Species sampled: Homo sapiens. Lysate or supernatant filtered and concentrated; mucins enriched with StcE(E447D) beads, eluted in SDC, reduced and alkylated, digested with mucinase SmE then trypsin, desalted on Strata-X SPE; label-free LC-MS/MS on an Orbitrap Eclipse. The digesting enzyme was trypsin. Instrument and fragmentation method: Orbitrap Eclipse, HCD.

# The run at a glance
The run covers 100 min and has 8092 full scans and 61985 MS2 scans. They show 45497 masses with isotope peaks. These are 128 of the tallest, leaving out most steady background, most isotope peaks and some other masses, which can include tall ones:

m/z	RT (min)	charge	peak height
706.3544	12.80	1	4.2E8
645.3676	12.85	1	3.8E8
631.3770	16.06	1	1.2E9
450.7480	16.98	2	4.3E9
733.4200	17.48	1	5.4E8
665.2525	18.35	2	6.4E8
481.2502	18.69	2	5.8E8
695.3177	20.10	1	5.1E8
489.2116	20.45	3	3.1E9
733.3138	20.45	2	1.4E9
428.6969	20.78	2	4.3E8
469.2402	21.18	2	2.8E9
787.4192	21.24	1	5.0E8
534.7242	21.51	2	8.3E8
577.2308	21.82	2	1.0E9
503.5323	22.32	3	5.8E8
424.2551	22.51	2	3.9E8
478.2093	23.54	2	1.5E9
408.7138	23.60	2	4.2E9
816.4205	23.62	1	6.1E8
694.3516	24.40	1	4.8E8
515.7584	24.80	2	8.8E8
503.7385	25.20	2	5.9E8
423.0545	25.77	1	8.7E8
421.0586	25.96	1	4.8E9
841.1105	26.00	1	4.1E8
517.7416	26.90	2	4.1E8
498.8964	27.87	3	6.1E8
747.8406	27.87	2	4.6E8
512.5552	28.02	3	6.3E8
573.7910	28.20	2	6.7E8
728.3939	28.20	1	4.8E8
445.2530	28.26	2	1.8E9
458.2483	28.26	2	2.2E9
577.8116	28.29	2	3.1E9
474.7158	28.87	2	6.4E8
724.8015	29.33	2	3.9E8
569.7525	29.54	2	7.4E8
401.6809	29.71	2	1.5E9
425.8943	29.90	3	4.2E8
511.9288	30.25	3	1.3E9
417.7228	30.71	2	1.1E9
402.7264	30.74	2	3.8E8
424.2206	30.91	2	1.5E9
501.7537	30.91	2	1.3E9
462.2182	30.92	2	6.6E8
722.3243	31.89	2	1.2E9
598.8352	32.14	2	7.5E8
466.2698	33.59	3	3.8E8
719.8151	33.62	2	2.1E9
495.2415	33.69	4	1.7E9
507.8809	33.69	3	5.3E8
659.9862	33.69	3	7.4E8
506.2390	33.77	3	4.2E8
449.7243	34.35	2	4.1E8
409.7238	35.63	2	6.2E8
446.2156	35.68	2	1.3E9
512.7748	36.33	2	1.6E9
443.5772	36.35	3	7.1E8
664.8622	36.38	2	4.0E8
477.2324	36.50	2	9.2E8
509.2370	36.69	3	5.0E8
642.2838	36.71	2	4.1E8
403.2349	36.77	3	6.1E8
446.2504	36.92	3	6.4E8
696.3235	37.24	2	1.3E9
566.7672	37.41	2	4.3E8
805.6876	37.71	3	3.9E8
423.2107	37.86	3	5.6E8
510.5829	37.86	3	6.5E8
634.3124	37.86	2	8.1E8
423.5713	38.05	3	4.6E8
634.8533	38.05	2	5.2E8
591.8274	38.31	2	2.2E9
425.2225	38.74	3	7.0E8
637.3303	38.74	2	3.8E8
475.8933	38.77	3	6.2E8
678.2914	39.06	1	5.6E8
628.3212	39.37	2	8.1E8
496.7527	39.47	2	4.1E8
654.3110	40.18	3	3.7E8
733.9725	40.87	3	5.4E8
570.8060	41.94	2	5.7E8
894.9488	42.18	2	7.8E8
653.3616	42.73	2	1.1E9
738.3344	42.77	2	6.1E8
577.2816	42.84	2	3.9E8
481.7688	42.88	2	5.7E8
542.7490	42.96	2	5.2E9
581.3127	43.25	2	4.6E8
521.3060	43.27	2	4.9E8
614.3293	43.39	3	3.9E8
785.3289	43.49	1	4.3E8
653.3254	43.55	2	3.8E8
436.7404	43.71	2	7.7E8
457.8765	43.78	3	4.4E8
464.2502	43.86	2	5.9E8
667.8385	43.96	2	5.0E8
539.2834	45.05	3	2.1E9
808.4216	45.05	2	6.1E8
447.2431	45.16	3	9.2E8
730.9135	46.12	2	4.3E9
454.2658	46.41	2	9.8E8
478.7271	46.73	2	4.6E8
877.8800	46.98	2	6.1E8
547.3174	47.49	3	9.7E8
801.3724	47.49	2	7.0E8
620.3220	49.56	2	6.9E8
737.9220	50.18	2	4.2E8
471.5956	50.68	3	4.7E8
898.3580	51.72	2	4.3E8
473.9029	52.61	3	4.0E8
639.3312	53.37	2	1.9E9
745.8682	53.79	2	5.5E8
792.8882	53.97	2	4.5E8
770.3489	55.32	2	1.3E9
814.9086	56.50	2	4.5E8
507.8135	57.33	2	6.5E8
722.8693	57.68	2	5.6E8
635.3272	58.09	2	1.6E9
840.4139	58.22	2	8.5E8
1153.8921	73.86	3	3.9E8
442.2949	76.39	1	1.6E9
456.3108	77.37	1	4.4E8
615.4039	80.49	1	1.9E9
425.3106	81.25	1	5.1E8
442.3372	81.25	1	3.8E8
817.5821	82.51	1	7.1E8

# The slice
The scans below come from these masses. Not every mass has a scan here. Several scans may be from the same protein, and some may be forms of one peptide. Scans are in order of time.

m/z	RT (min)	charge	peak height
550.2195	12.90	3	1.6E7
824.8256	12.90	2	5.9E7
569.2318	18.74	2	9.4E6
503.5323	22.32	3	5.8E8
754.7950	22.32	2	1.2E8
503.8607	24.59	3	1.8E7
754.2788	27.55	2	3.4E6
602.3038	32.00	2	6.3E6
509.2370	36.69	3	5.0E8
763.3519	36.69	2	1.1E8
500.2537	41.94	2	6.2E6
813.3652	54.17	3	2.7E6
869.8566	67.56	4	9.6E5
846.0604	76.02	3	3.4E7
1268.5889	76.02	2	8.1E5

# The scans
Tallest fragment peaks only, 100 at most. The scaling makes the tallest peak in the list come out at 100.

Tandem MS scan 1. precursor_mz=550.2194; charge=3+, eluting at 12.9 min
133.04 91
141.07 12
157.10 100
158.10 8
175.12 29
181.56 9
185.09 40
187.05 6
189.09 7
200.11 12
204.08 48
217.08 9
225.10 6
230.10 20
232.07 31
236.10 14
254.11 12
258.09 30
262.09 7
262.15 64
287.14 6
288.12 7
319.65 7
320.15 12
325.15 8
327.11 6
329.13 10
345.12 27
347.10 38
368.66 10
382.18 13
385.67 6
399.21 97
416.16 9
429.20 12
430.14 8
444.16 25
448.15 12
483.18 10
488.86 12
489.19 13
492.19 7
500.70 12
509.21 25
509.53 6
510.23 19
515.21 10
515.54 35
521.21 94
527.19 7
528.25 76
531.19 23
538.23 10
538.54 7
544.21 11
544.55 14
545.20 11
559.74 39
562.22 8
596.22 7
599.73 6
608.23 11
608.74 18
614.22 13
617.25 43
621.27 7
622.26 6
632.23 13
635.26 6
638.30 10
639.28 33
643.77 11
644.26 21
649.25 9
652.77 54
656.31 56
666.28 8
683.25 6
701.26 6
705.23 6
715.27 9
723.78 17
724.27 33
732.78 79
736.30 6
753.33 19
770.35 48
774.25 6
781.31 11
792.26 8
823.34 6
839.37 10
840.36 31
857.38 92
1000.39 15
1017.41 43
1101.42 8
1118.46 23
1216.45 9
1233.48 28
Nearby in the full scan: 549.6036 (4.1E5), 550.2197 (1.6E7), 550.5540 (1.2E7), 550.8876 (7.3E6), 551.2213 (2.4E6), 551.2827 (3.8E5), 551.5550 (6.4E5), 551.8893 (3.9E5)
First choice: SPC(+57.02)ADTC(+57.02)SNQEHSR (99%)
Labelled peaks: 175.12 [y1], 262.15 [y2], 399.21 [y3], 200.11 [y3²⁺], 528.25 [y4], 656.31 [y5], 770.35 [y6], 857.38 [y7], 429.20 [y7²⁺], 1017.41 [y8], 509.21 [y8²⁺], 1118.46 [y9], 559.74 [y9²⁺], 1233.48 [y10], 617.25 [y10²⁺], 652.77 [y11²⁺], 732.78 [y12²⁺], 488.86 [y12³⁺], 781.31 [y13²⁺], 521.21 [y13³⁺], 185.09 [b2], 345.12 [b3], 416.16 [b4], 531.19 [b5], 632.23 [b6], 792.26 [b7], 382.18 [y3-NH3], 638.30 [y5-H2O], 639.28 [y5-NH3], 319.65 [y5-H2O²⁺], 320.15 [y5-NH3²⁺], 753.33 [y6-NH3], 839.37 [y7-H2O], 840.36 [y7-NH3], 1000.39 [y8-NH3], 500.70 [y8-NH3²⁺], 1216.45 [y10-NH3], 608.74 [y10-NH3²⁺], 643.77 [y11-H2O²⁺], 644.26 [y11-NH3²⁺], 723.78 [y12-H2O²⁺], 724.27 [y12-NH3²⁺], 327.11 [b3-H2O], 614.22 [b6-H2O], 774.25 [b7-H2O], 157.10 [a2], 544.21 [parent-H2O³⁺], 544.55 [parent-NH3³⁺], 189.09 [int(DT-CO)], 204.08 [int(C(+57.02)A-CO)], 217.08 [int(DT)], 225.10 [int(HS)], 230.10 [int(PC(+57.02)-CO)], 232.07 [int(C(+57.02)A)], 258.09 [int(PC(+57.02))], 262.09 [int(TC(+57.02))], 288.12 [int(ADT)], 329.13 [int(PC(+57.02)A)], 347.10 [int(C(+57.02)AD)], 444.16 [int(PC(+57.02)AD)], 448.15 [int(C(+57.02)ADT)], 545.20 [int(PC(+57.02)ADT)], 705.23 [int(PC(+57.02)ADTC(+57.02))], 133.04 [imm C(cam)], 489.19 [y12³⁺ iso1]

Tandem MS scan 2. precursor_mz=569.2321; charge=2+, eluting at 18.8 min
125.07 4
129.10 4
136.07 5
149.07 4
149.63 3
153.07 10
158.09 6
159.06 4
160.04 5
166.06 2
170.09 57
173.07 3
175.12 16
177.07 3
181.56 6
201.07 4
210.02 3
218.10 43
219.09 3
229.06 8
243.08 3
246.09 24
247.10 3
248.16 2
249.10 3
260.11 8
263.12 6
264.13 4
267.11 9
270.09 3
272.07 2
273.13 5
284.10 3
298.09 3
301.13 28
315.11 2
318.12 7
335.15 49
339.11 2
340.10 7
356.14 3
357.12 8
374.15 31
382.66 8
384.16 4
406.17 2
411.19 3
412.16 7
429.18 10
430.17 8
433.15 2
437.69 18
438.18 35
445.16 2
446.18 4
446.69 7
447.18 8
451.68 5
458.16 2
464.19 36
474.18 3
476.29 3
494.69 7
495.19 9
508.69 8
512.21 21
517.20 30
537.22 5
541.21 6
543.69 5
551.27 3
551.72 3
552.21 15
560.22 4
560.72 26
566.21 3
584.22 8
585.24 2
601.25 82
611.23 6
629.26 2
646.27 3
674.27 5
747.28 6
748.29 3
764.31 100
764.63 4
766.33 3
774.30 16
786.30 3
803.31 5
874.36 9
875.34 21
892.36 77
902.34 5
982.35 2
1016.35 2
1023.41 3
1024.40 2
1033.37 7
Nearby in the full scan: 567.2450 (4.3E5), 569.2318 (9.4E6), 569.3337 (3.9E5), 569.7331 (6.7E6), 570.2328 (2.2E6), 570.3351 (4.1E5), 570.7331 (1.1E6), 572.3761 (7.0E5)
First choice: NMQYHEC(+57.02)R (99%)
Labelled peaks: 175.12 [y1], 335.15 [y2], 464.19 [y3], 601.25 [y4], 301.13 [y4²⁺], 764.31 [y5], 382.66 [y5²⁺], 892.36 [y6], 446.69 [y6²⁺], 1023.41 [y7], 512.21 [y7²⁺], 246.09 [b2], 374.15 [b3], 537.22 [b4], 674.27 [b5], 803.31 [b6], 158.09 [y1-NH3], 318.12 [y2-NH3], 446.18 [y3-H2O], 584.22 [y4-NH3], 747.28 [y5-NH3], 874.36 [y6-H2O], 875.34 [y6-NH3], 437.69 [y6-H2O²⁺], 438.18 [y6-NH3²⁺], 229.06 [b2-NH3], 356.14 [b3-H2O], 357.12 [b3-NH3], 218.10 [a2], 560.72 [parent-NH3²⁺], 249.10 [int(HE-H2O)], 260.11 [int(MQ)], 267.11 [int(HE)], 412.16 [int(YHE-H2O)], 430.17 [int(YHE)], 136.07 [imm Y]

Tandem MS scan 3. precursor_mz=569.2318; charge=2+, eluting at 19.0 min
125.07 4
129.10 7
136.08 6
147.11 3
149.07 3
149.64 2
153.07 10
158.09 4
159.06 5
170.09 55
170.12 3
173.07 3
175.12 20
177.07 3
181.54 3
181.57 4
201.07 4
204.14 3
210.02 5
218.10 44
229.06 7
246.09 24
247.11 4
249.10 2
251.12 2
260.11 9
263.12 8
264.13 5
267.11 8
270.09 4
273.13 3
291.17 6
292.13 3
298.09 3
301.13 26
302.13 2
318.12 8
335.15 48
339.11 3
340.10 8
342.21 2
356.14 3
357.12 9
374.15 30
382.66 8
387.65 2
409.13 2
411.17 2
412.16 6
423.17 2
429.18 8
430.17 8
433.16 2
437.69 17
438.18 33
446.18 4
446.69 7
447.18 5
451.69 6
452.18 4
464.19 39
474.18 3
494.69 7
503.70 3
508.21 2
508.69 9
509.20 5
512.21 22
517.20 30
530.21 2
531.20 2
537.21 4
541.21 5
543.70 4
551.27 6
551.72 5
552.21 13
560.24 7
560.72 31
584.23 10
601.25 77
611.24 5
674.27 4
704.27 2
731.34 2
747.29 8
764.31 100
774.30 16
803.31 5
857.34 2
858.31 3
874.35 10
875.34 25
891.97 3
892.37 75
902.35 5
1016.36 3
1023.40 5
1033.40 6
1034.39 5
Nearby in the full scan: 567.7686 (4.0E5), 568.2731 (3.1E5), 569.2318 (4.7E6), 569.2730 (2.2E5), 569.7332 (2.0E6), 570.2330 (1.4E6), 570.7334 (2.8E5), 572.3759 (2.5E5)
Same precursor as scan 2 and at about the same time. Recurring here: that scan's y4, y4²⁺, y5, y5²⁺, y6, y6²⁺, y7 and y7²⁺.
First choice: NMQYHEC(+57.02)R (99%)
Labelled peaks: 175.12 [y1], 335.15 [y2], 464.19 [y3], 601.25 [y4], 301.13 [y4²⁺], 764.31 [y5], 382.66 [y5²⁺], 892.37 [y6], 446.69 [y6²⁺], 1023.40 [y7], 512.21 [y7²⁺], 246.09 [b2], 374.15 [b3], 537.21 [b4], 674.27 [b5], 803.31 [b6], 158.09 [y1-NH3], 318.12 [y2-NH3], 446.18 [y3-H2O], 584.23 [y4-NH3], 292.13 [y4-H2O²⁺], 747.29 [y5-NH3], 874.35 [y6-H2O], 875.34 [y6-NH3], 437.69 [y6-H2O²⁺], 438.18 [y6-NH3²⁺], 503.70 [y7-NH3²⁺], 229.06 [b2-NH3], 356.14 [b3-H2O], 357.12 [b3-NH3], 218.10 [a2], 560.72 [parent-NH3²⁺], 260.11 [int(MQ)], 267.11 [int(HE)], 412.16 [int(YHE-H2O)], 423.17 [int(MQY)], 430.17 [int(YHE)], 136.08 [imm Y]

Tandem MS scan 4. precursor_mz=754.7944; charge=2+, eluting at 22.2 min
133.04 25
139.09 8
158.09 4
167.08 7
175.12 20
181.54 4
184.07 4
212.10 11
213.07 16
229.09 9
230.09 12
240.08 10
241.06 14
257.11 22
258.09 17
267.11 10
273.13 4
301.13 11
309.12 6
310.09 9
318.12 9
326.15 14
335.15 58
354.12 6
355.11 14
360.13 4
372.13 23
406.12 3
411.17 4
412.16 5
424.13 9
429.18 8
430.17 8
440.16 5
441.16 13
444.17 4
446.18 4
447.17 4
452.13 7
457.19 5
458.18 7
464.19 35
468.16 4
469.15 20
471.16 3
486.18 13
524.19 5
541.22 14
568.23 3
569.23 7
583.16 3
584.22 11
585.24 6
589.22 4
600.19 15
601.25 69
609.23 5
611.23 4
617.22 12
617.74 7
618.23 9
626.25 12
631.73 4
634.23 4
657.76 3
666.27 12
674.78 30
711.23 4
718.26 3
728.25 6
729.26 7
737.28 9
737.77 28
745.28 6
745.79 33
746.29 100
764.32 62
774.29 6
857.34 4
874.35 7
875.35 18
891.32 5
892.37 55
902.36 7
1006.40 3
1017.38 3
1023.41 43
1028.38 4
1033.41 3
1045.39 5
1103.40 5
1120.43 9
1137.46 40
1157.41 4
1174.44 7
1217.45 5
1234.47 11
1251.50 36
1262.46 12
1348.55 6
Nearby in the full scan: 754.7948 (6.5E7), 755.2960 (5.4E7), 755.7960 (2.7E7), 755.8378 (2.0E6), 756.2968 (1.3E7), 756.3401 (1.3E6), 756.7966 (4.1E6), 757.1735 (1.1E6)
Relative to scan 2, this peptide measures about 371.12 Da heavier. The peaks in common include scan 2's y1, y2, y3, y4, y5, y6 and y7. Moved by the same mass: scan 2's b2 to 617.22 (b5 here), b3 to 745.28 (b6 here), b6 to 1174.44 (b9 here).
First choice: C(+57.02)PNNMQYHEC(+57.02)R (99%)
Labelled peaks: 175.12 [y1], 335.15 [y2], 464.19 [y3], 601.25 [y4], 764.32 [y5], 892.37 [y6], 1023.41 [y7], 1137.46 [y8], 569.23 [y8²⁺], 1251.50 [y9], 626.25 [y9²⁺], 1348.55 [y10], 674.78 [y10²⁺], 258.09 [b2], 372.13 [b3], 486.18 [b4], 617.22 [b5], 745.28 [b6], 1174.44 [b9], 158.09 [y1-NH3], 318.12 [y2-NH3], 446.18 [y3-H2O], 584.22 [y4-NH3], 875.35 [y6-NH3], 1120.43 [y8-NH3], 1234.47 [y9-NH3], 617.74 [y9-NH3²⁺], 666.27 [y10-NH3²⁺], 240.08 [b2-H2O], 354.12 [b3-H2O], 355.11 [b3-NH3], 468.16 [b4-H2O], 469.15 [b4-NH3], 600.19 [b5-NH3], 728.25 [b6-NH3], 891.32 [b7-NH3], 1157.41 [b9-NH3], 133.04 [a1], 230.09 [a2], 458.18 [a4], 745.79 [parent-H2O²⁺], 746.29 [parent-NH3²⁺], 229.09 [int(NN)], 267.11 [int(HE)], 273.13 [int(YH-CO)], 301.13 [int(YH)], 326.15 [int(PNN)], 360.13 [int(NNM)], 412.16 [int(YHE-H2O)], 430.17 [int(YHE)], 457.19 [int(PNNM)], 585.24 [int(PNNMQ)]

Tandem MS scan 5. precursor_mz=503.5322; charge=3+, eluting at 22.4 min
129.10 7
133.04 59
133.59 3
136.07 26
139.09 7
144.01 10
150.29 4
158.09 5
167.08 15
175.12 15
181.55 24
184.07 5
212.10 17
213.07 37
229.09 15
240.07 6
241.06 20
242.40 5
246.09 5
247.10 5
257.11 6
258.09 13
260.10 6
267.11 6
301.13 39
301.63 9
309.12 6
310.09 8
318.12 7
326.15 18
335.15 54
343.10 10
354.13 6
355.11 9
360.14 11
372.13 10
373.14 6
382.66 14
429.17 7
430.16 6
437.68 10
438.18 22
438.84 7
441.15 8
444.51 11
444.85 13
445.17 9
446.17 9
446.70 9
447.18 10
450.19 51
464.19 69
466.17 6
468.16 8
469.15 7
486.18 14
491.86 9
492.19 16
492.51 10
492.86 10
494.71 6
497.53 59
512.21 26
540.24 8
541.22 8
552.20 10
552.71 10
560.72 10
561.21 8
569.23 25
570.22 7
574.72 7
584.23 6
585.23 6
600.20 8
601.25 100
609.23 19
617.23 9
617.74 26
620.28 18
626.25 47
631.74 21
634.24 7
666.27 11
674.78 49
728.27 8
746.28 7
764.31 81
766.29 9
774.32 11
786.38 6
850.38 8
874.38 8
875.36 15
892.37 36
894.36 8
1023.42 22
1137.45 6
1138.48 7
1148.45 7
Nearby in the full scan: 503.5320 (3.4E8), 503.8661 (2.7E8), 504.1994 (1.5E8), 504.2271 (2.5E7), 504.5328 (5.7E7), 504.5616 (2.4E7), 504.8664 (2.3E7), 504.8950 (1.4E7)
The same neutral mass as scan 4, at another charge and at about the same time. The peaks in common include scan 4's y4, y5, y6, y7, y8, y8²⁺, y9²⁺ and y10²⁺.
First choice: C(+57.02)PNNMQYHEC(+57.02)R (99%)
Labelled peaks: 175.12 [y1], 335.15 [y2], 464.19 [y3], 601.25 [y4], 301.13 [y4²⁺], 764.31 [y5], 382.66 [y5²⁺], 892.37 [y6], 1023.42 [y7], 512.21 [y7²⁺], 1137.45 [y8], 569.23 [y8²⁺], 626.25 [y9²⁺], 674.78 [y10²⁺], 450.19 [y10³⁺], 258.09 [b2], 372.13 [b3], 486.18 [b4], 158.09 [y1-NH3], 318.12 [y2-NH3], 584.23 [y4-NH3], 437.68 [y6-H2O²⁺], 438.18 [y6-NH3²⁺], 560.72 [y8-NH3²⁺], 617.74 [y9-NH3²⁺], 666.27 [y10-NH3²⁺], 354.13 [b3-H2O], 355.11 [b3-NH3], 468.16 [b4-H2O], 469.15 [b4-NH3], 600.20 [b5-NH3], 133.04 [a1], 497.53 [parent-H2O³⁺], 212.10 [int(PN)], 229.09 [int(NN)], 260.10 [int(MQ)], 267.11 [int(HE)], 326.15 [int(PNN)], 360.14 [int(NNM)], 136.07 [imm Y]

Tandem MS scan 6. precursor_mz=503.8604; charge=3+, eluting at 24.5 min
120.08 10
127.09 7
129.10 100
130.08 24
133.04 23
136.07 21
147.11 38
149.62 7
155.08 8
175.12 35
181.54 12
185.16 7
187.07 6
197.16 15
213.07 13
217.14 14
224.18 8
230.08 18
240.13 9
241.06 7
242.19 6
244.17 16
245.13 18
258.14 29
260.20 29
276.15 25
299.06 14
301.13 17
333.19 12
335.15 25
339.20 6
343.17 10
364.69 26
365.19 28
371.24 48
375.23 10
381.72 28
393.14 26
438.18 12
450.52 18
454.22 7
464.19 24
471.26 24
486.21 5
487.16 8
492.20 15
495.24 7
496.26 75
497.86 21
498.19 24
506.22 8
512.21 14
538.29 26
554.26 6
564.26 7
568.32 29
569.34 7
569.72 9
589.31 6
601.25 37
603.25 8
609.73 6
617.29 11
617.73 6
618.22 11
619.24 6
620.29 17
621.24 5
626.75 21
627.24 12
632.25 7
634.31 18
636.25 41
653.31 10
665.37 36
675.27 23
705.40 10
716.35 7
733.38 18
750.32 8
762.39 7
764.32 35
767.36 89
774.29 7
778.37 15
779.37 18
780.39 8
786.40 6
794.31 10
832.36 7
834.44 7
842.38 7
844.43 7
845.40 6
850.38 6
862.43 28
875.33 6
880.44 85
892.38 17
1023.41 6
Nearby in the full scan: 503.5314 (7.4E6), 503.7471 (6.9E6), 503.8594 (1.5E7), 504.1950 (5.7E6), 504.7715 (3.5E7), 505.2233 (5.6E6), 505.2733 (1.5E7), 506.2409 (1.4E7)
Compared with scan 5, the neutral mass is about 0.98 Da heavier. Recurring here: that scan's y2, y3, y4, y4²⁺, y5, y6, y7 and y7²⁺. Shifted by that mass, divided by the ion's charge: that scan's b4 to 487.16, y8²⁺ to 569.72, y9²⁺ to 626.75, y10²⁺ to 675.27, y10³⁺ to 450.52.
First choice: C(+57.02)PNN(+0.98)MQYHEC(+57.02)R (95%); C(+57.02)PN(+0.98)NMQYHEC(+57.02)R (5%)
Labelled peaks (best match): 175.12 [y1], 335.15 [y2], 464.19 [y3], 601.25 [y4], 301.13 [y4²⁺], 764.32 [y5], 892.38 [y6], 1023.41 [y7], 512.21 [y7²⁺], 569.72 [y8²⁺], 626.75 [y9²⁺], 675.27 [y10²⁺], 450.52 [y10³⁺], 487.16 [b4], 438.18 [y6-NH3²⁺], 618.22 [y9-NH3²⁺], 133.04 [a1], 497.86 [parent-H2O³⁺], 498.19 [parent-NH3³⁺], 136.07 [imm Y]

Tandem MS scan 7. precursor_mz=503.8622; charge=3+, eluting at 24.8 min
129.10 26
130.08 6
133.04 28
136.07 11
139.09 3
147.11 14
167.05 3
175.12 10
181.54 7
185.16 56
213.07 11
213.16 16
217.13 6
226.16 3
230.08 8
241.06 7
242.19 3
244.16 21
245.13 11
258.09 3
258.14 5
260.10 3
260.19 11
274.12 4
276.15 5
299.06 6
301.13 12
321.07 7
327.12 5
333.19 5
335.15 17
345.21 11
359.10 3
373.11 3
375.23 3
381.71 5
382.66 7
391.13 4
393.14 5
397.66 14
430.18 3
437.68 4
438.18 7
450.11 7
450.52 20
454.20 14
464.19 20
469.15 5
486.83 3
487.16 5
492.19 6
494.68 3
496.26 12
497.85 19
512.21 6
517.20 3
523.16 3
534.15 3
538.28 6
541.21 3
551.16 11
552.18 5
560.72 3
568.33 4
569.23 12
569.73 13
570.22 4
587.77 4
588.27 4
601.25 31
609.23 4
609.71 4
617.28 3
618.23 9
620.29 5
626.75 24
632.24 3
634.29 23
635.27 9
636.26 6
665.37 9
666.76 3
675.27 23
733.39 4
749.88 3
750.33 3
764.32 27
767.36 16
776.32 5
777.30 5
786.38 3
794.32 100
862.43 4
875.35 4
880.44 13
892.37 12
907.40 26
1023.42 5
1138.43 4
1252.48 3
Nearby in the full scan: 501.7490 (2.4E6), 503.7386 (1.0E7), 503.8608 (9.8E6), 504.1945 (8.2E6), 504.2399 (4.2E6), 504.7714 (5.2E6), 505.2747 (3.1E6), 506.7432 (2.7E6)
The same precursor as scan 6 and at about the same time. Shared peaks include scan 6's y5, y6, y7, y7²⁺, y8²⁺, y9²⁺, y10²⁺ and y10³⁺.
First choice: C(+57.02)PNN(+0.98)MQYHEC(+57.02)R (75%); C(+57.02)PN(+0.98)NMQYHEC(+57.02)R (25%)
Labelled peaks (best match): 175.12 [y1], 335.15 [y2], 464.19 [y3], 601.25 [y4], 301.13 [y4²⁺], 764.32 [y5], 382.66 [y5²⁺], 892.37 [y6], 1023.42 [y7], 512.21 [y7²⁺], 1138.43 [y8], 569.73 [y8²⁺], 1252.48 [y9], 626.75 [y9²⁺], 675.27 [y10²⁺], 450.52 [y10³⁺], 258.09 [b2], 487.16 [b4], 875.35 [y6-NH3], 437.68 [y6-H2O²⁺], 438.18 [y6-NH3²⁺], 560.72 [y8-H2O²⁺], 618.23 [y9-NH3²⁺], 666.76 [y10-NH3²⁺], 469.15 [b4-H2O], 133.04 [a1], 497.85 [parent-H2O³⁺], 136.07 [imm Y]

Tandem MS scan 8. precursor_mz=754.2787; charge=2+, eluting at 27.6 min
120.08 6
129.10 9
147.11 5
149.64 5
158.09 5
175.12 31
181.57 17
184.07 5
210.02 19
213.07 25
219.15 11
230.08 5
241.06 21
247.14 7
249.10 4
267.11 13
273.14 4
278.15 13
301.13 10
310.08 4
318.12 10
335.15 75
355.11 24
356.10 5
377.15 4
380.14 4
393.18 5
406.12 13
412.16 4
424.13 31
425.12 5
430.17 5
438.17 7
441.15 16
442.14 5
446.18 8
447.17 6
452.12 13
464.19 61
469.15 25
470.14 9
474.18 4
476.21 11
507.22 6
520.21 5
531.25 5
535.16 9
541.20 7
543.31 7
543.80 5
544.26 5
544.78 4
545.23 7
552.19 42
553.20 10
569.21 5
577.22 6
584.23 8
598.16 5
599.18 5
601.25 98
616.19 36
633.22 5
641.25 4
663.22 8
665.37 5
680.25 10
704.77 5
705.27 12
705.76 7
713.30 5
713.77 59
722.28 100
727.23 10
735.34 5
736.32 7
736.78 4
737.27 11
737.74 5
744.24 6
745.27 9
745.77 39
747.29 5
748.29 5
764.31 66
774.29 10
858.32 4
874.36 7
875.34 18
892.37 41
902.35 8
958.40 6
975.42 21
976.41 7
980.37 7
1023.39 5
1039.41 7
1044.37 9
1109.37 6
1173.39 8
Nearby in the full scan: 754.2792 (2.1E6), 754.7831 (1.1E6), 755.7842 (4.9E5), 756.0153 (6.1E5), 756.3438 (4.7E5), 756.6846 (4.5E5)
Against scan 4, the neutral mass is about 1.03 Da lighter. Shared peaks include scan 4's y1, y2, y3, y4, y5 and y6. Moved by the same mass: scan 4's b5 to 616.19, b6 to 744.24.
First choice: C(+39.99)PNNM(+15.99)QYHEC(+57.02)R (75%)
Labelled peaks: 175.12 [y1], 335.15 [y2], 464.19 [y3], 601.25 [y4], 764.31 [y5], 892.37 [y6], 1039.41 [y7], 520.21 [y7²⁺], 241.06 [b2], 355.11 [b3], 469.15 [b4], 616.19 [b5], 744.24 [b6], 1044.37 [b8], 158.09 [y1-NH3], 318.12 [y2-NH3], 446.18 [y3-H2O], 447.17 [y3-NH3], 584.23 [y4-NH3], 747.29 [y5-NH3], 874.36 [y6-H2O], 875.34 [y6-NH3], 438.17 [y6-NH3²⁺], 452.12 [b4-NH3], 552.19 [b5-CH4SO], 727.23 [b6-NH3], 980.37 [b8-CH4SO], 213.07 [a2], 441.15 [a4], 722.28 [parent-CH4SO²⁺], 745.27 [parent-H2O²⁺], 745.77 [parent-NH3²⁺], 249.10 [int(HE-H2O)], 267.11 [int(HE)], 273.14 [int(YH-CO)], 301.13 [int(YH)], 412.16 [int(YHE-H2O)], 430.17 [int(YHE)]

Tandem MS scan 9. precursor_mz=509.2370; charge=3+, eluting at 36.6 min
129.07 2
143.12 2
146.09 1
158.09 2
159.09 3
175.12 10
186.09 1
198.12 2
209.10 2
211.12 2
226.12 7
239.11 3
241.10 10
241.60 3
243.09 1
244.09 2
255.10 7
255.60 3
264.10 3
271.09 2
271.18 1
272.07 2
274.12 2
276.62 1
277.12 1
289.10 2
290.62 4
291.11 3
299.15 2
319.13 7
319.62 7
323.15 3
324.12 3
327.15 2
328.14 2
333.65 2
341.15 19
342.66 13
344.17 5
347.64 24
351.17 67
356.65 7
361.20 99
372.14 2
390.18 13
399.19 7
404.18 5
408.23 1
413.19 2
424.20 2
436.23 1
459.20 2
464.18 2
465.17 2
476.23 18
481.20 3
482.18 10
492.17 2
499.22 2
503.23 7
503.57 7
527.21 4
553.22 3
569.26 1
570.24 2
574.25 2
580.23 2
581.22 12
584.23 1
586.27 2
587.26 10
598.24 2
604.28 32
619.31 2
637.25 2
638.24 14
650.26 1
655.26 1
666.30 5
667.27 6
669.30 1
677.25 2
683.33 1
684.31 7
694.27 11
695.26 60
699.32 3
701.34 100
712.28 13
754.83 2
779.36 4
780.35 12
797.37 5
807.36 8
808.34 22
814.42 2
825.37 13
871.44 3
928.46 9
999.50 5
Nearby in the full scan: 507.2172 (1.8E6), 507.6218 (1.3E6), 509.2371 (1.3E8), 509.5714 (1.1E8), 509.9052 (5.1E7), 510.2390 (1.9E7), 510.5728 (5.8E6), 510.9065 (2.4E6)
First choice: QC(+57.02)THAGGLPQDWR (99%)
Labelled peaks: 175.12 [y1], 361.20 [y2], 476.23 [y3], 604.28 [y4], 701.34 [y5], 351.17 [y5²⁺], 814.42 [y6], 871.44 [y7], 436.23 [y7²⁺], 928.46 [y8], 999.50 [y9], 619.31 [y11²⁺], 699.32 [y12²⁺], 289.10 [b2], 527.21 [b4], 264.10 [b4²⁺], 598.24 [b5], 655.26 [b6], 328.14 [b6²⁺], 712.28 [b7], 356.65 [b7²⁺], 825.37 [b8], 413.19 [b8²⁺], 158.09 [y1-NH3], 344.17 [y2-NH3], 459.20 [y3-NH3], 586.27 [y4-H2O], 587.26 [y4-NH3], 683.33 [y5-H2O], 684.31 [y5-NH3], 342.66 [y5-NH3²⁺], 271.09 [b2-H2O], 272.07 [b2-NH3], 372.14 [b3-H2O], 255.10 [b4-H2O²⁺], 580.23 [b5-H2O], 581.22 [b5-NH3], 290.62 [b5-H2O²⁺], 291.11 [b5-NH3²⁺], 637.25 [b6-H2O], 638.24 [b6-NH3], 319.13 [b6-H2O²⁺], 319.62 [b6-NH3²⁺], 694.27 [b7-H2O], 695.26 [b7-NH3], 347.64 [b7-H2O²⁺], 807.36 [b8-H2O], 808.34 [b8-NH3], 404.18 [b8-H2O²⁺], 574.25 [b11-H2O²⁺], 570.24 [a5], 797.37 [a8], 503.23 [parent-H2O³⁺], 503.57 [parent-NH3³⁺], 129.07 [int(AG)], 186.09 [int(AGG)], 198.12 [int(PQ-CO)], 209.10 [int(HA)], 211.12 [int(TH-CO)], 226.12 [int(PQ)], 239.11 [int(TH)], 323.15 [int(HAGG)], 341.15 [int(PQD)], 159.09 [imm W]

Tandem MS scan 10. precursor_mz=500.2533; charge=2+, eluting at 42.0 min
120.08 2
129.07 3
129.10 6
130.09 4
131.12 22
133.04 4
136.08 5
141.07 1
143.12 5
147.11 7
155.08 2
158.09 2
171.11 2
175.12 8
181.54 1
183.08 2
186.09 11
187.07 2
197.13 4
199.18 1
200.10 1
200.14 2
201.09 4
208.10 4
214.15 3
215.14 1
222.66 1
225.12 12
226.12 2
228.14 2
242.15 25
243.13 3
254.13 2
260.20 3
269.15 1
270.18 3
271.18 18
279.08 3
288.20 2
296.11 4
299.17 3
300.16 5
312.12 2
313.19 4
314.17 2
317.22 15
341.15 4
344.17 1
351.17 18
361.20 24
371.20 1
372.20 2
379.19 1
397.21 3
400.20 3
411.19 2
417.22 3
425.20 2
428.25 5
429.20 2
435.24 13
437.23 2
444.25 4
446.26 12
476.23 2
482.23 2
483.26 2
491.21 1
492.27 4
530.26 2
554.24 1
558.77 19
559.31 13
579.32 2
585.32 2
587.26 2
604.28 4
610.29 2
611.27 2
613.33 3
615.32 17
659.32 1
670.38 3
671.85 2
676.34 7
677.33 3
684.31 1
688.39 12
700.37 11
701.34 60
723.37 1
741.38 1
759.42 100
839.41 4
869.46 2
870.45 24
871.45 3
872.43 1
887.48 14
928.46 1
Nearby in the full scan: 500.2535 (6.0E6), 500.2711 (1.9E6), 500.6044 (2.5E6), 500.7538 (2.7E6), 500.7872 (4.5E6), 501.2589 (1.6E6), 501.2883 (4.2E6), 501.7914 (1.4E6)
Against scan 9, this peptide measures about 526.20 Da lighter. Recurring here: that scan's y1, y2, y3, y4, y5, y5²⁺, y7 and y8. Moved by the same mass: that scan's b6 to 129.07 (b2 here), b7 to 186.09 (b3 here), b8 to 299.17 (b4 here).
First choice: AGGLPQDWR (99%)
Labelled peaks: 175.12 [y1], 361.20 [y2], 476.23 [y3], 604.28 [y4], 701.34 [y5], 351.17 [y5²⁺], 871.45 [y7], 928.46 [y8], 129.07 [b2], 186.09 [b3], 299.17 [b4], 344.17 [y2-NH3], 587.26 [y4-NH3], 684.31 [y5-NH3], 158.09 [a3], 271.18 [a4], 228.14 [int(GGL)], 341.15 [int(PQD)]

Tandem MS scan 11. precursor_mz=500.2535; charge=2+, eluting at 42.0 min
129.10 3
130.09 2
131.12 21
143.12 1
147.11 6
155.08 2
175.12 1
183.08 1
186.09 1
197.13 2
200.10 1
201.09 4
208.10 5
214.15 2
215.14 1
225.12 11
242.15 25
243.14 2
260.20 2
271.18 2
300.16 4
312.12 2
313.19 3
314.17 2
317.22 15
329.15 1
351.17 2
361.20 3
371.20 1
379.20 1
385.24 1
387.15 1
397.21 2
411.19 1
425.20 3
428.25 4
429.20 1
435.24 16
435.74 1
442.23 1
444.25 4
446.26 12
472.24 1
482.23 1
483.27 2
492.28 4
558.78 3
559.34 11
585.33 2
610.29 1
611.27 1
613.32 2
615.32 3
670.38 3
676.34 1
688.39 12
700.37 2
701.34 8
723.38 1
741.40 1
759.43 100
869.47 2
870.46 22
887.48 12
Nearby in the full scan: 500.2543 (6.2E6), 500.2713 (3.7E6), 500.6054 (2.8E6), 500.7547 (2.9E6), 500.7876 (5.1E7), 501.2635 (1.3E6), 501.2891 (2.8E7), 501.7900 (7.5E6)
First choice: AGGLPQDWR (40%)
Labelled peaks: 175.12 [y1], 361.20 [y2], 701.34 [y5], 351.17 [y5²⁺], 186.09 [b3]

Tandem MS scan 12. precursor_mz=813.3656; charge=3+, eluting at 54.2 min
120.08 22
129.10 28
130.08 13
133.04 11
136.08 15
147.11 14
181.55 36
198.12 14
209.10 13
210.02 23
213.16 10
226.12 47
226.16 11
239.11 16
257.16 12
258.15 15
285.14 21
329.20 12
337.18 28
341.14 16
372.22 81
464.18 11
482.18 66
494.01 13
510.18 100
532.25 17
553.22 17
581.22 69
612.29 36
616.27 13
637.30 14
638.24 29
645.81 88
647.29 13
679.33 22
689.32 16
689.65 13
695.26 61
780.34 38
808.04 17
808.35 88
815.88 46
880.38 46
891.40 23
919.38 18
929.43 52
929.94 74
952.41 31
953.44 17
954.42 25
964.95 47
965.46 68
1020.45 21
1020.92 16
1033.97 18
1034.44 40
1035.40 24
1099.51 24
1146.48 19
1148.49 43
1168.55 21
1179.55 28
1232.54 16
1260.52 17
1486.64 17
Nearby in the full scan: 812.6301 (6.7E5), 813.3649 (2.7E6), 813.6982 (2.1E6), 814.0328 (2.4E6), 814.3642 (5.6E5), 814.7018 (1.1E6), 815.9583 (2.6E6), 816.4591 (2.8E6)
First choice: (-17.03)-QC(+57.02)THAGGLPQDWRGPDFC(+57.02)PQK (99%)
Labelled peaks: 147.11 [y1], 372.22 [y3], 532.25 [y4], 679.33 [y5], 891.40 [y7], 645.81 [y10²⁺], 815.88 [y13²⁺], 929.43 [y16²⁺], 964.95 [y17²⁺], 689.32 [y18³⁺], 510.18 [b4], 581.22 [b5], 638.24 [b6], 695.26 [b7], 808.35 [b8], 1148.49 [b11], 880.38 [b16²⁺], 1146.48 [b20²⁺], 129.10 [y1-H2O], 130.08 [y1-NH3], 257.16 [y2-H2O], 258.15 [y2-NH3], 637.30 [y10-NH3²⁺], 482.18 [a4], 553.22 [a5], 780.34 [a8], 198.12 [int(PQ-CO)], 226.12 [int(PQ)], 341.14 [int(PQD)], 120.08 [imm F], 965.46 [y17²⁺ iso1]

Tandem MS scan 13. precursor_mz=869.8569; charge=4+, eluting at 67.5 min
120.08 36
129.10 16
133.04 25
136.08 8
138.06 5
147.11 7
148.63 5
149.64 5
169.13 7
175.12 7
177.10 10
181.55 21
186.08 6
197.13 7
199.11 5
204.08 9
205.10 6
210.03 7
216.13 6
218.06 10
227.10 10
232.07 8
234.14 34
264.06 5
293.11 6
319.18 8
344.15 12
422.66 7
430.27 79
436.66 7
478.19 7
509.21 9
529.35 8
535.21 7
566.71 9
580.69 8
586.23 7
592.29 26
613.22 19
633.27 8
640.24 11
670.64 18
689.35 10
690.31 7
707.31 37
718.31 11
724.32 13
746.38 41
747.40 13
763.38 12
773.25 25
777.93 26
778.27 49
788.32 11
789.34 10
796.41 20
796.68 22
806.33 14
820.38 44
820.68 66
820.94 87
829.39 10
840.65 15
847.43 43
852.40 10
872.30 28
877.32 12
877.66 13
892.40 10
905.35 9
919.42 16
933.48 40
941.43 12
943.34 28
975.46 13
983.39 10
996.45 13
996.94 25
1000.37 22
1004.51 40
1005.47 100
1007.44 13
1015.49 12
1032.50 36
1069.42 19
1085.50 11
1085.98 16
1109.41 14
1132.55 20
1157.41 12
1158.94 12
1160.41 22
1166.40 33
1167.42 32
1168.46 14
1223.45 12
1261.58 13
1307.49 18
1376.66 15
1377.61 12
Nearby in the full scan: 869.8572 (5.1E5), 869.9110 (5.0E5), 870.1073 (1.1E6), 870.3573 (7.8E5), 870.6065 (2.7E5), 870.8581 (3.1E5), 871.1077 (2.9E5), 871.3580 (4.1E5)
First choice: AC(+57.02)EDHC(+57.02)VAGC(+57.02)FC(+57.02)PEGTVLDDIGQTGC(+57.02)VPVSK, carrying a potassium ion in place of a proton (+37.956 Da) at an undetermined site (90%)
Labelled peaks: 147.11 [y1], 234.14 [y2], 430.27 [y4], 746.38 [y7], 847.43 [y8], 1032.50 [y10], 707.31 [y13²⁺], 892.40 [y17²⁺], 1005.47 [y19²⁺], 232.07 [b2], 773.25 [b6], 872.30 [b7], 436.66 [b7²⁺], 943.34 [b8], 1000.37 [b9], 1160.41 [b10], 580.69 [b10²⁺], 1166.40 [b20²⁺], 129.10 [y1-H2O], 216.13 [y2-H2O], 1015.49 [y10-NH3], 996.45 [y19-H2O²⁺], 996.94 [y19-NH3²⁺], 1157.41 [b20-H2O²⁺], 204.08 [a2], 120.08 [imm F], 133.04 [imm C(cam)]

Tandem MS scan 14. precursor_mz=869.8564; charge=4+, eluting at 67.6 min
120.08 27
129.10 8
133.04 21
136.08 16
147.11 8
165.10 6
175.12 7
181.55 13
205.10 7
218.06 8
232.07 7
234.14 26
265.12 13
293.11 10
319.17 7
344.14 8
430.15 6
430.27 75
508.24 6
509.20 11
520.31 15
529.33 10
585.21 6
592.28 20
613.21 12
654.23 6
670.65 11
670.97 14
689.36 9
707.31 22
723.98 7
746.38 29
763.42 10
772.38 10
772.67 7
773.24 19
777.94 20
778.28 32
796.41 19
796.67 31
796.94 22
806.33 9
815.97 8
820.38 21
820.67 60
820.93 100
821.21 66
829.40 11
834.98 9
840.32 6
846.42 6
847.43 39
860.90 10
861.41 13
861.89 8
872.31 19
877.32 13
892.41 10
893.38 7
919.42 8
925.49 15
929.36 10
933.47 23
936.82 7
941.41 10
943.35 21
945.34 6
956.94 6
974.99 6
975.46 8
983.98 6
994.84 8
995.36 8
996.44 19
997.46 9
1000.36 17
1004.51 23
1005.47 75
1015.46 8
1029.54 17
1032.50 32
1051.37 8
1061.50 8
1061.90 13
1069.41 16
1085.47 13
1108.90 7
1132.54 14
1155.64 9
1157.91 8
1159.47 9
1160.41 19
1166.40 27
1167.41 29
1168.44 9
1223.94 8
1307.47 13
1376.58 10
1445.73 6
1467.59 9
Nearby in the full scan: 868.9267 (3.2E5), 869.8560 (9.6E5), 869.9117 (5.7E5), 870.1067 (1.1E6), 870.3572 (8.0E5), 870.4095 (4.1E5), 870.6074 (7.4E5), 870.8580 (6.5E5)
The same precursor as scan 13 and at about the same time. A modification may sit on another residue here, which would move the fragments between the two sites. Recurring here: scan 13's b20²⁺, y1, y2, y4, y7, y8, y10 and y19²⁺.
First choice: AC(+57.02)EDHC(+57.02)VAGC(+57.02)FC(+57.02)PEGTVLDDIGQTGC(+57.02)VPVSK + a calcium ion in place of two protons (+37.947 Da) (site open) (90%)
Labelled peaks: 147.11 [y1], 234.14 [y2], 430.27 [y4], 529.33 [y5], 689.36 [y6], 746.38 [y7], 847.43 [y8], 1032.50 [y10], 956.94 [y18²⁺], 1005.47 [y19²⁺], 1085.47 [y20²⁺], 232.07 [b2], 613.21 [b5], 773.24 [b6], 872.31 [b7], 943.35 [b8], 1000.36 [b9], 1160.41 [b10], 1307.47 [b11], 654.23 [b11²⁺], 994.84 [b17²⁺], 1051.37 [b18²⁺], 1108.90 [b19²⁺], 1166.40 [b20²⁺], 129.10 [y1-H2O], 508.24 [y10-NH3²⁺], 996.44 [y19-H2O²⁺], 585.21 [a5], 1159.47 [parent³⁺], 344.14 [int(LDD)], 120.08 [imm F], 133.04 [imm C(cam)]

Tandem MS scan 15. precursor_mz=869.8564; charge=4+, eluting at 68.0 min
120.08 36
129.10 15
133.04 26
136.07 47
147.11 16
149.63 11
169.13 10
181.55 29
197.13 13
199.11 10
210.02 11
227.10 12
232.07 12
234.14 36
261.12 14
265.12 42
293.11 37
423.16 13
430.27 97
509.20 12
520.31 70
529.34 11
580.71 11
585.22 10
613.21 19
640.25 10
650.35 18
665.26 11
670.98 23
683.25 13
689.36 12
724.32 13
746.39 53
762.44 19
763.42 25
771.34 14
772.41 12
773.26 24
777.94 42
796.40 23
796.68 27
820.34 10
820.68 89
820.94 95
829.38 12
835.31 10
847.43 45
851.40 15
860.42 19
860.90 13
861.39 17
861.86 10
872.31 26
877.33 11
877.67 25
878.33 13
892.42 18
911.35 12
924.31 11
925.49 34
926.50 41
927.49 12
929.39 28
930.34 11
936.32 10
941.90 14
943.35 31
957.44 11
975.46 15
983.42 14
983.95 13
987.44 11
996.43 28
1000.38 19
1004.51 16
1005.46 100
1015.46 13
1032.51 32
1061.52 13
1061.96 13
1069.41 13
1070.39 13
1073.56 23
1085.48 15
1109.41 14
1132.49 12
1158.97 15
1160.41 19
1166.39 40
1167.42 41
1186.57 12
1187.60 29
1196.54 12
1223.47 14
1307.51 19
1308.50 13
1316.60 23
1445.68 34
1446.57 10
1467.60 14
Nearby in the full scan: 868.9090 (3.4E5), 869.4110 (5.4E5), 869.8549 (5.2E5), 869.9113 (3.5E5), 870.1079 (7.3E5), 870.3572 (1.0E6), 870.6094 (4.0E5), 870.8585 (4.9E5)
The same precursor as scan 14 and at about the same time. A modification may sit on another residue here, which would move the fragments between the two sites. Shared peaks include that scan's y4, y5, y6, y7, y8, y10, y19²⁺ and y20²⁺.
First choice: AC(+57.02)EDHC(+57.02)VAGC(+57.02)FC(+57.02)PEGTVLDDIGQTGC(+57.02)VPVSK + a calcium ion in place of two protons (+37.947 Da) (site open) (90%)
Labelled peaks: 147.11 [y1], 234.14 [y2], 430.27 [y4], 529.34 [y5], 689.36 [y6], 746.39 [y7], 847.43 [y8], 1032.51 [y10], 892.42 [y17²⁺], 1005.46 [y19²⁺], 1085.48 [y20²⁺], 232.07 [b2], 613.21 [b5], 872.31 [b7], 943.35 [b8], 1160.41 [b10], 580.71 [b10²⁺], 1166.39 [b20²⁺], 129.10 [y1-H2O], 120.08 [imm F], 133.04 [imm C(cam)]

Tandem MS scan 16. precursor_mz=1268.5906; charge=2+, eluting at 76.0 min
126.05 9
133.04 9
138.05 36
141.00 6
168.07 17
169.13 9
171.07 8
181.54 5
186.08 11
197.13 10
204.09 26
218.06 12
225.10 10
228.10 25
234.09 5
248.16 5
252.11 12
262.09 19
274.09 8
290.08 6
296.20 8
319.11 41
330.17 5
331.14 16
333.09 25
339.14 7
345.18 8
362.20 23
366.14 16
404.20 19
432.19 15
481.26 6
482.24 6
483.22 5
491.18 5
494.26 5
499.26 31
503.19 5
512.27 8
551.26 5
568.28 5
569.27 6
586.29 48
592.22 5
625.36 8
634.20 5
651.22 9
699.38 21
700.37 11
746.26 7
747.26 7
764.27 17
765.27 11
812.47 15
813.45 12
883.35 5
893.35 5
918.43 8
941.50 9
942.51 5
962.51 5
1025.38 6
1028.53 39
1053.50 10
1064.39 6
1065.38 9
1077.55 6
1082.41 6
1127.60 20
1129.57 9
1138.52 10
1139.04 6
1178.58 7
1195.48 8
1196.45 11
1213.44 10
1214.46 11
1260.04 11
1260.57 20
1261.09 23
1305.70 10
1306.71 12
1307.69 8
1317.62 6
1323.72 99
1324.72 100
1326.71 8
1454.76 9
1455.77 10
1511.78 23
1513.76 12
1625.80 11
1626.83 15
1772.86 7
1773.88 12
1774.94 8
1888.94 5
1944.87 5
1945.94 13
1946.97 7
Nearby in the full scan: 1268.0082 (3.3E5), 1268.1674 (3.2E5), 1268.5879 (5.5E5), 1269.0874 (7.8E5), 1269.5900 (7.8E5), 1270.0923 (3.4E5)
First choice: TC(+57.02)GLC(+57.02)GDFNGMPVVSELLSHNTK (99%)
Labelled peaks: 248.16 [y2], 362.20 [y3], 499.26 [y4], 586.29 [y5], 699.38 [y6], 812.47 [y7], 941.50 [y8], 1028.53 [y9], 1127.60 [y10], 1323.72 [y12], 1454.76 [y13], 1511.78 [y14], 262.09 [b2], 319.11 [b3], 432.19 [b4], 592.22 [b5], 764.27 [b7], 1025.38 [b9], 1082.41 [b10], 1213.44 [b11], 345.18 [y3-NH3], 481.26 [y4-H2O], 482.24 [y4-NH3], 568.28 [y5-H2O], 569.27 [y5-NH3], 1305.70 [y12-H2O], 1306.71 [y12-NH3], 746.26 [b7-H2O], 1064.39 [b10-H2O], 1065.38 [b10-NH3], 234.09 [a2], 404.20 [a4], 169.13 [int(PV-CO)], 197.13 [int(PV)], 218.06 [int(C(+57.02)G)], 225.10 [int(SH)], 252.11 [int(HN)], 296.20 [int(PVV)], 330.17 [int(SEL)], 331.14 [int(C(+57.02)GL)], 333.09 [int(C(+57.02)GD)], 339.14 [int(SHN)], 491.18 [int(C(+57.02)GLC(+57.02))], 512.27 [int(PVVSE)], 625.36 [int(PVVSEL)], 133.04 [imm C(cam)], 1324.72 [y12 iso1], 1455.77 [y13 iso1]

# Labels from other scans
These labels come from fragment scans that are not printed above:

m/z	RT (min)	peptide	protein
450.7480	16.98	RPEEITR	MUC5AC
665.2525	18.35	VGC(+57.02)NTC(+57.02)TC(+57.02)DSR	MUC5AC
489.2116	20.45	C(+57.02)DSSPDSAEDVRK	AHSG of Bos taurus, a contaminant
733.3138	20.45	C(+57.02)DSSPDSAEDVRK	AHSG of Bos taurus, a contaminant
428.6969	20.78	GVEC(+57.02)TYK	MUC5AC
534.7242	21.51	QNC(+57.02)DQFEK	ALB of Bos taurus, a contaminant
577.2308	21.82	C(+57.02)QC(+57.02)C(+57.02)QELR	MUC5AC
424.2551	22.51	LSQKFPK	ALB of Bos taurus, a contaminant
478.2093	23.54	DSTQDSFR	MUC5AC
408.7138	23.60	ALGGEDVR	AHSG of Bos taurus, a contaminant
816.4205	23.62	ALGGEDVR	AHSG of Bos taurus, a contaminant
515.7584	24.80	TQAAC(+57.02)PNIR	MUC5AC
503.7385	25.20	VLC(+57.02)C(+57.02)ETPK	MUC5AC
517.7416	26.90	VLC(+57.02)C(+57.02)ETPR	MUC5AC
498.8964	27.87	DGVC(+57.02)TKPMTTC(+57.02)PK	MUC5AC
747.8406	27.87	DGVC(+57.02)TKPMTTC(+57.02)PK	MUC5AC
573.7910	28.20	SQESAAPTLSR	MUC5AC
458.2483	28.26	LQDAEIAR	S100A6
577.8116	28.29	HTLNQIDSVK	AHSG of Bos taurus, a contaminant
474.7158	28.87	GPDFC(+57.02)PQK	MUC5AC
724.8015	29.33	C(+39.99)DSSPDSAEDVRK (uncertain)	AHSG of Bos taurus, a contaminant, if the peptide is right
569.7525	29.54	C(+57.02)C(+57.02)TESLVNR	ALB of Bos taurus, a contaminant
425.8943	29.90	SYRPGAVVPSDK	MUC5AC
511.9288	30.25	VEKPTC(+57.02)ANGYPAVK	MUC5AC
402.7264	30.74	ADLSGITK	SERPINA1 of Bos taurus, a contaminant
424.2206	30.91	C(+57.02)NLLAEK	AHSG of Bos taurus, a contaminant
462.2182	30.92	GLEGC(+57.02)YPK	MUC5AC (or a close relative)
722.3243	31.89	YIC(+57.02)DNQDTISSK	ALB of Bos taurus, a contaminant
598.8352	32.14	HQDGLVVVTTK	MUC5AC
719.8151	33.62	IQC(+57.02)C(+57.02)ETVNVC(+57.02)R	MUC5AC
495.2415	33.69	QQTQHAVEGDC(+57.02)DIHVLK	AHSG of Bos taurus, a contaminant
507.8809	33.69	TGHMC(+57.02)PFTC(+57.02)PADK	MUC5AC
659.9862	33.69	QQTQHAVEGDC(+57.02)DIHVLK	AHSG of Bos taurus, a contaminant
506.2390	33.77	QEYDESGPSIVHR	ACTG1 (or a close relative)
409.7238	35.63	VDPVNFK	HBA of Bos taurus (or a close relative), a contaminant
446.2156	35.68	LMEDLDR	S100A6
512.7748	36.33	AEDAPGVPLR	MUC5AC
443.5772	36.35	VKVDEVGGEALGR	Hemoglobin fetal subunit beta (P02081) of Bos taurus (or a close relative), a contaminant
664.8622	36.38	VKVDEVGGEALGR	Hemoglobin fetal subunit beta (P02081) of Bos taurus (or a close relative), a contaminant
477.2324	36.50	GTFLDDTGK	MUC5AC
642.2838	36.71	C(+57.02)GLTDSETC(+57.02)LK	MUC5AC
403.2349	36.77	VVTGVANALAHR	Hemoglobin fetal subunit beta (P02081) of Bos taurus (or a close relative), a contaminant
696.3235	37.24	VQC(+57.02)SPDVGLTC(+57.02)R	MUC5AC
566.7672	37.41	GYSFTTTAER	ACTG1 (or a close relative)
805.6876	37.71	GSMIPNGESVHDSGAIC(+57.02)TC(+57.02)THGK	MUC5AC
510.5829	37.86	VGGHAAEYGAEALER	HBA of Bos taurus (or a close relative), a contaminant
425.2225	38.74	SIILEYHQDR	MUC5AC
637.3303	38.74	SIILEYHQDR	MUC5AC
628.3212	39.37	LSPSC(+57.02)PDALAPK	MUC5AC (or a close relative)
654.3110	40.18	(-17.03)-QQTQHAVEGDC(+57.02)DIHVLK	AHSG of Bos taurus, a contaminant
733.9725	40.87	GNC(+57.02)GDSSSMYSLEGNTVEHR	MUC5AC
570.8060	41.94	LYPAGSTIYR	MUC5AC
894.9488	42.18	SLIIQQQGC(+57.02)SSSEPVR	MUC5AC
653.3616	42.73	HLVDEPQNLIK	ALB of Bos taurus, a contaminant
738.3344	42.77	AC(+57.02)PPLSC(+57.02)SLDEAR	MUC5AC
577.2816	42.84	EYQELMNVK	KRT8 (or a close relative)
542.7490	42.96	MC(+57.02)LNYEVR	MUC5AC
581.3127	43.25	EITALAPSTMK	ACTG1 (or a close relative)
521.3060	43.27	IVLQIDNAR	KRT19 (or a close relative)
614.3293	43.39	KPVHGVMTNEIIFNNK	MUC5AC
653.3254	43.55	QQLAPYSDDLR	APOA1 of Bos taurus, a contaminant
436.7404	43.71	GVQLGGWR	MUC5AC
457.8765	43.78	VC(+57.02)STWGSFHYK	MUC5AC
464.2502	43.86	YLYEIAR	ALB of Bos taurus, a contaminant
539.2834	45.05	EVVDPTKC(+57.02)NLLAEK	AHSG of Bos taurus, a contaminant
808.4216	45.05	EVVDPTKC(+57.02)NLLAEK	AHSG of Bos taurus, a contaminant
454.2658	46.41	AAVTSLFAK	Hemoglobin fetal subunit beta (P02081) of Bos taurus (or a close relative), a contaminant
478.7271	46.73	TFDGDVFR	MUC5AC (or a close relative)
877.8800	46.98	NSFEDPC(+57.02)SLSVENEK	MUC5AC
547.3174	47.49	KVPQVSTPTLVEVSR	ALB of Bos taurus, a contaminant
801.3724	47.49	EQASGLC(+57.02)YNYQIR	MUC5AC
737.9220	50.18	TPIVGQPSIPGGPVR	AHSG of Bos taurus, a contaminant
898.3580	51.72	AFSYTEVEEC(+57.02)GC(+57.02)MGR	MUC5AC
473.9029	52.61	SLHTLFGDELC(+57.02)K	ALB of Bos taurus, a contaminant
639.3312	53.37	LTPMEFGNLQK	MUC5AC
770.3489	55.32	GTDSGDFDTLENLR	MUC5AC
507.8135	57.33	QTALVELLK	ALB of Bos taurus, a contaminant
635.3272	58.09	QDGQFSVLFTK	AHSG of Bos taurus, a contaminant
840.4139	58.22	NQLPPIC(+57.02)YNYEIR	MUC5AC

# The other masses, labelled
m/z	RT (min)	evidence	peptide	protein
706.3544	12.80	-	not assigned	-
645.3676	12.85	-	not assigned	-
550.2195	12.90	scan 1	SPC(+57.02)ADTC(+57.02)SNQEHSR	MUC5AC
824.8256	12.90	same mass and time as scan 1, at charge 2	SPC(+57.02)ADTC(+57.02)SNQEHSR	MUC5AC
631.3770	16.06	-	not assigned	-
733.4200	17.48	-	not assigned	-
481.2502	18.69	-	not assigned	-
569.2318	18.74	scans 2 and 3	NMQYHEC(+57.02)R	MUC5AC
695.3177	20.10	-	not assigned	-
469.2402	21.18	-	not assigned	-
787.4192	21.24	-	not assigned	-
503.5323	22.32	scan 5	C(+57.02)PNNMQYHEC(+57.02)R	MUC5AC
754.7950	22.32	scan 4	C(+57.02)PNNMQYHEC(+57.02)R	MUC5AC
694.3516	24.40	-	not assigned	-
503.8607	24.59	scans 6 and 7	C(+57.02)PNN(+0.98)MQYHEC(+57.02)R (site uncertain)	MUC5AC
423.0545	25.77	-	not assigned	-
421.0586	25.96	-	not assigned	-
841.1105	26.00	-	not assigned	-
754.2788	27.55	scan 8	C(+39.99)PNNM(+15.99)QYHEC(+57.02)R (uncertain)	MUC5AC, if the peptide is right
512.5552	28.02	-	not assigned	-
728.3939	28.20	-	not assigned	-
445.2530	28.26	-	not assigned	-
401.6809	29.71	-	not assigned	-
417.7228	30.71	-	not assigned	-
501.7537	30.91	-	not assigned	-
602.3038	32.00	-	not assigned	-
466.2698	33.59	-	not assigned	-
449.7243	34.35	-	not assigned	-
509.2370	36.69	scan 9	QC(+57.02)THAGGLPQDWR	MUC5AC
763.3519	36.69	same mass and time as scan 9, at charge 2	QC(+57.02)THAGGLPQDWR	MUC5AC
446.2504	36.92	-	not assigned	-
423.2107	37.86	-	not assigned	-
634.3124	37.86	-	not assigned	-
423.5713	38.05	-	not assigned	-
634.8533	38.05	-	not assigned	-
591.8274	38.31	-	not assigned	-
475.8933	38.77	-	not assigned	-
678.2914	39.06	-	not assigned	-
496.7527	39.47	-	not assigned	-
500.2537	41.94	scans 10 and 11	AGGLPQDWR	MUC5AC
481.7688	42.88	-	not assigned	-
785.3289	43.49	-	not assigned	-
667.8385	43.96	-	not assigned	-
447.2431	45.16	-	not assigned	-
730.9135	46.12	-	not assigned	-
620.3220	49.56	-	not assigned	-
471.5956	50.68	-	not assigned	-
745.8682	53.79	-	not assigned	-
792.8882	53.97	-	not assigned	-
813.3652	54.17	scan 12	(-17.03)-QC(+57.02)THAGGLPQDWRGPDFC(+57.02)PQK	MUC5AC
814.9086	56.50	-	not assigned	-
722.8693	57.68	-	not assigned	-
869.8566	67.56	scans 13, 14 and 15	AC(+57.02)EDHC(+57.02)VAGC(+57.02)FC(+57.02)PEGTVLDDIGQTGC(+57.02)VPVSK + a calcium ion in place of two protons (+37.947 Da) (site open)	MUC5AC
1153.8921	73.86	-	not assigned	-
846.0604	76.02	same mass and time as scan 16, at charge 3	TC(+57.02)GLC(+57.02)GDFNGMPVVSELLSHNTK	MUC5AC
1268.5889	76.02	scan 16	TC(+57.02)GLC(+57.02)GDFNGMPVVSELLSHNTK	MUC5AC
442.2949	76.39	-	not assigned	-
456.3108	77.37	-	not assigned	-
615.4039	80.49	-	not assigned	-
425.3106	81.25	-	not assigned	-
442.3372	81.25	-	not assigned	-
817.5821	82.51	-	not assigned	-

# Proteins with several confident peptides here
- Scans 1, 2, 3, 4, 5, 6, 7, 9, 10, 12, 13, 14, 15 and 16: 8 peptides of Mucin-5AC (MUC5AC, P98088). These scans cover residues 207-229 and 317-393 of its 5654 residues. Scans 8 and 11 may belong here too.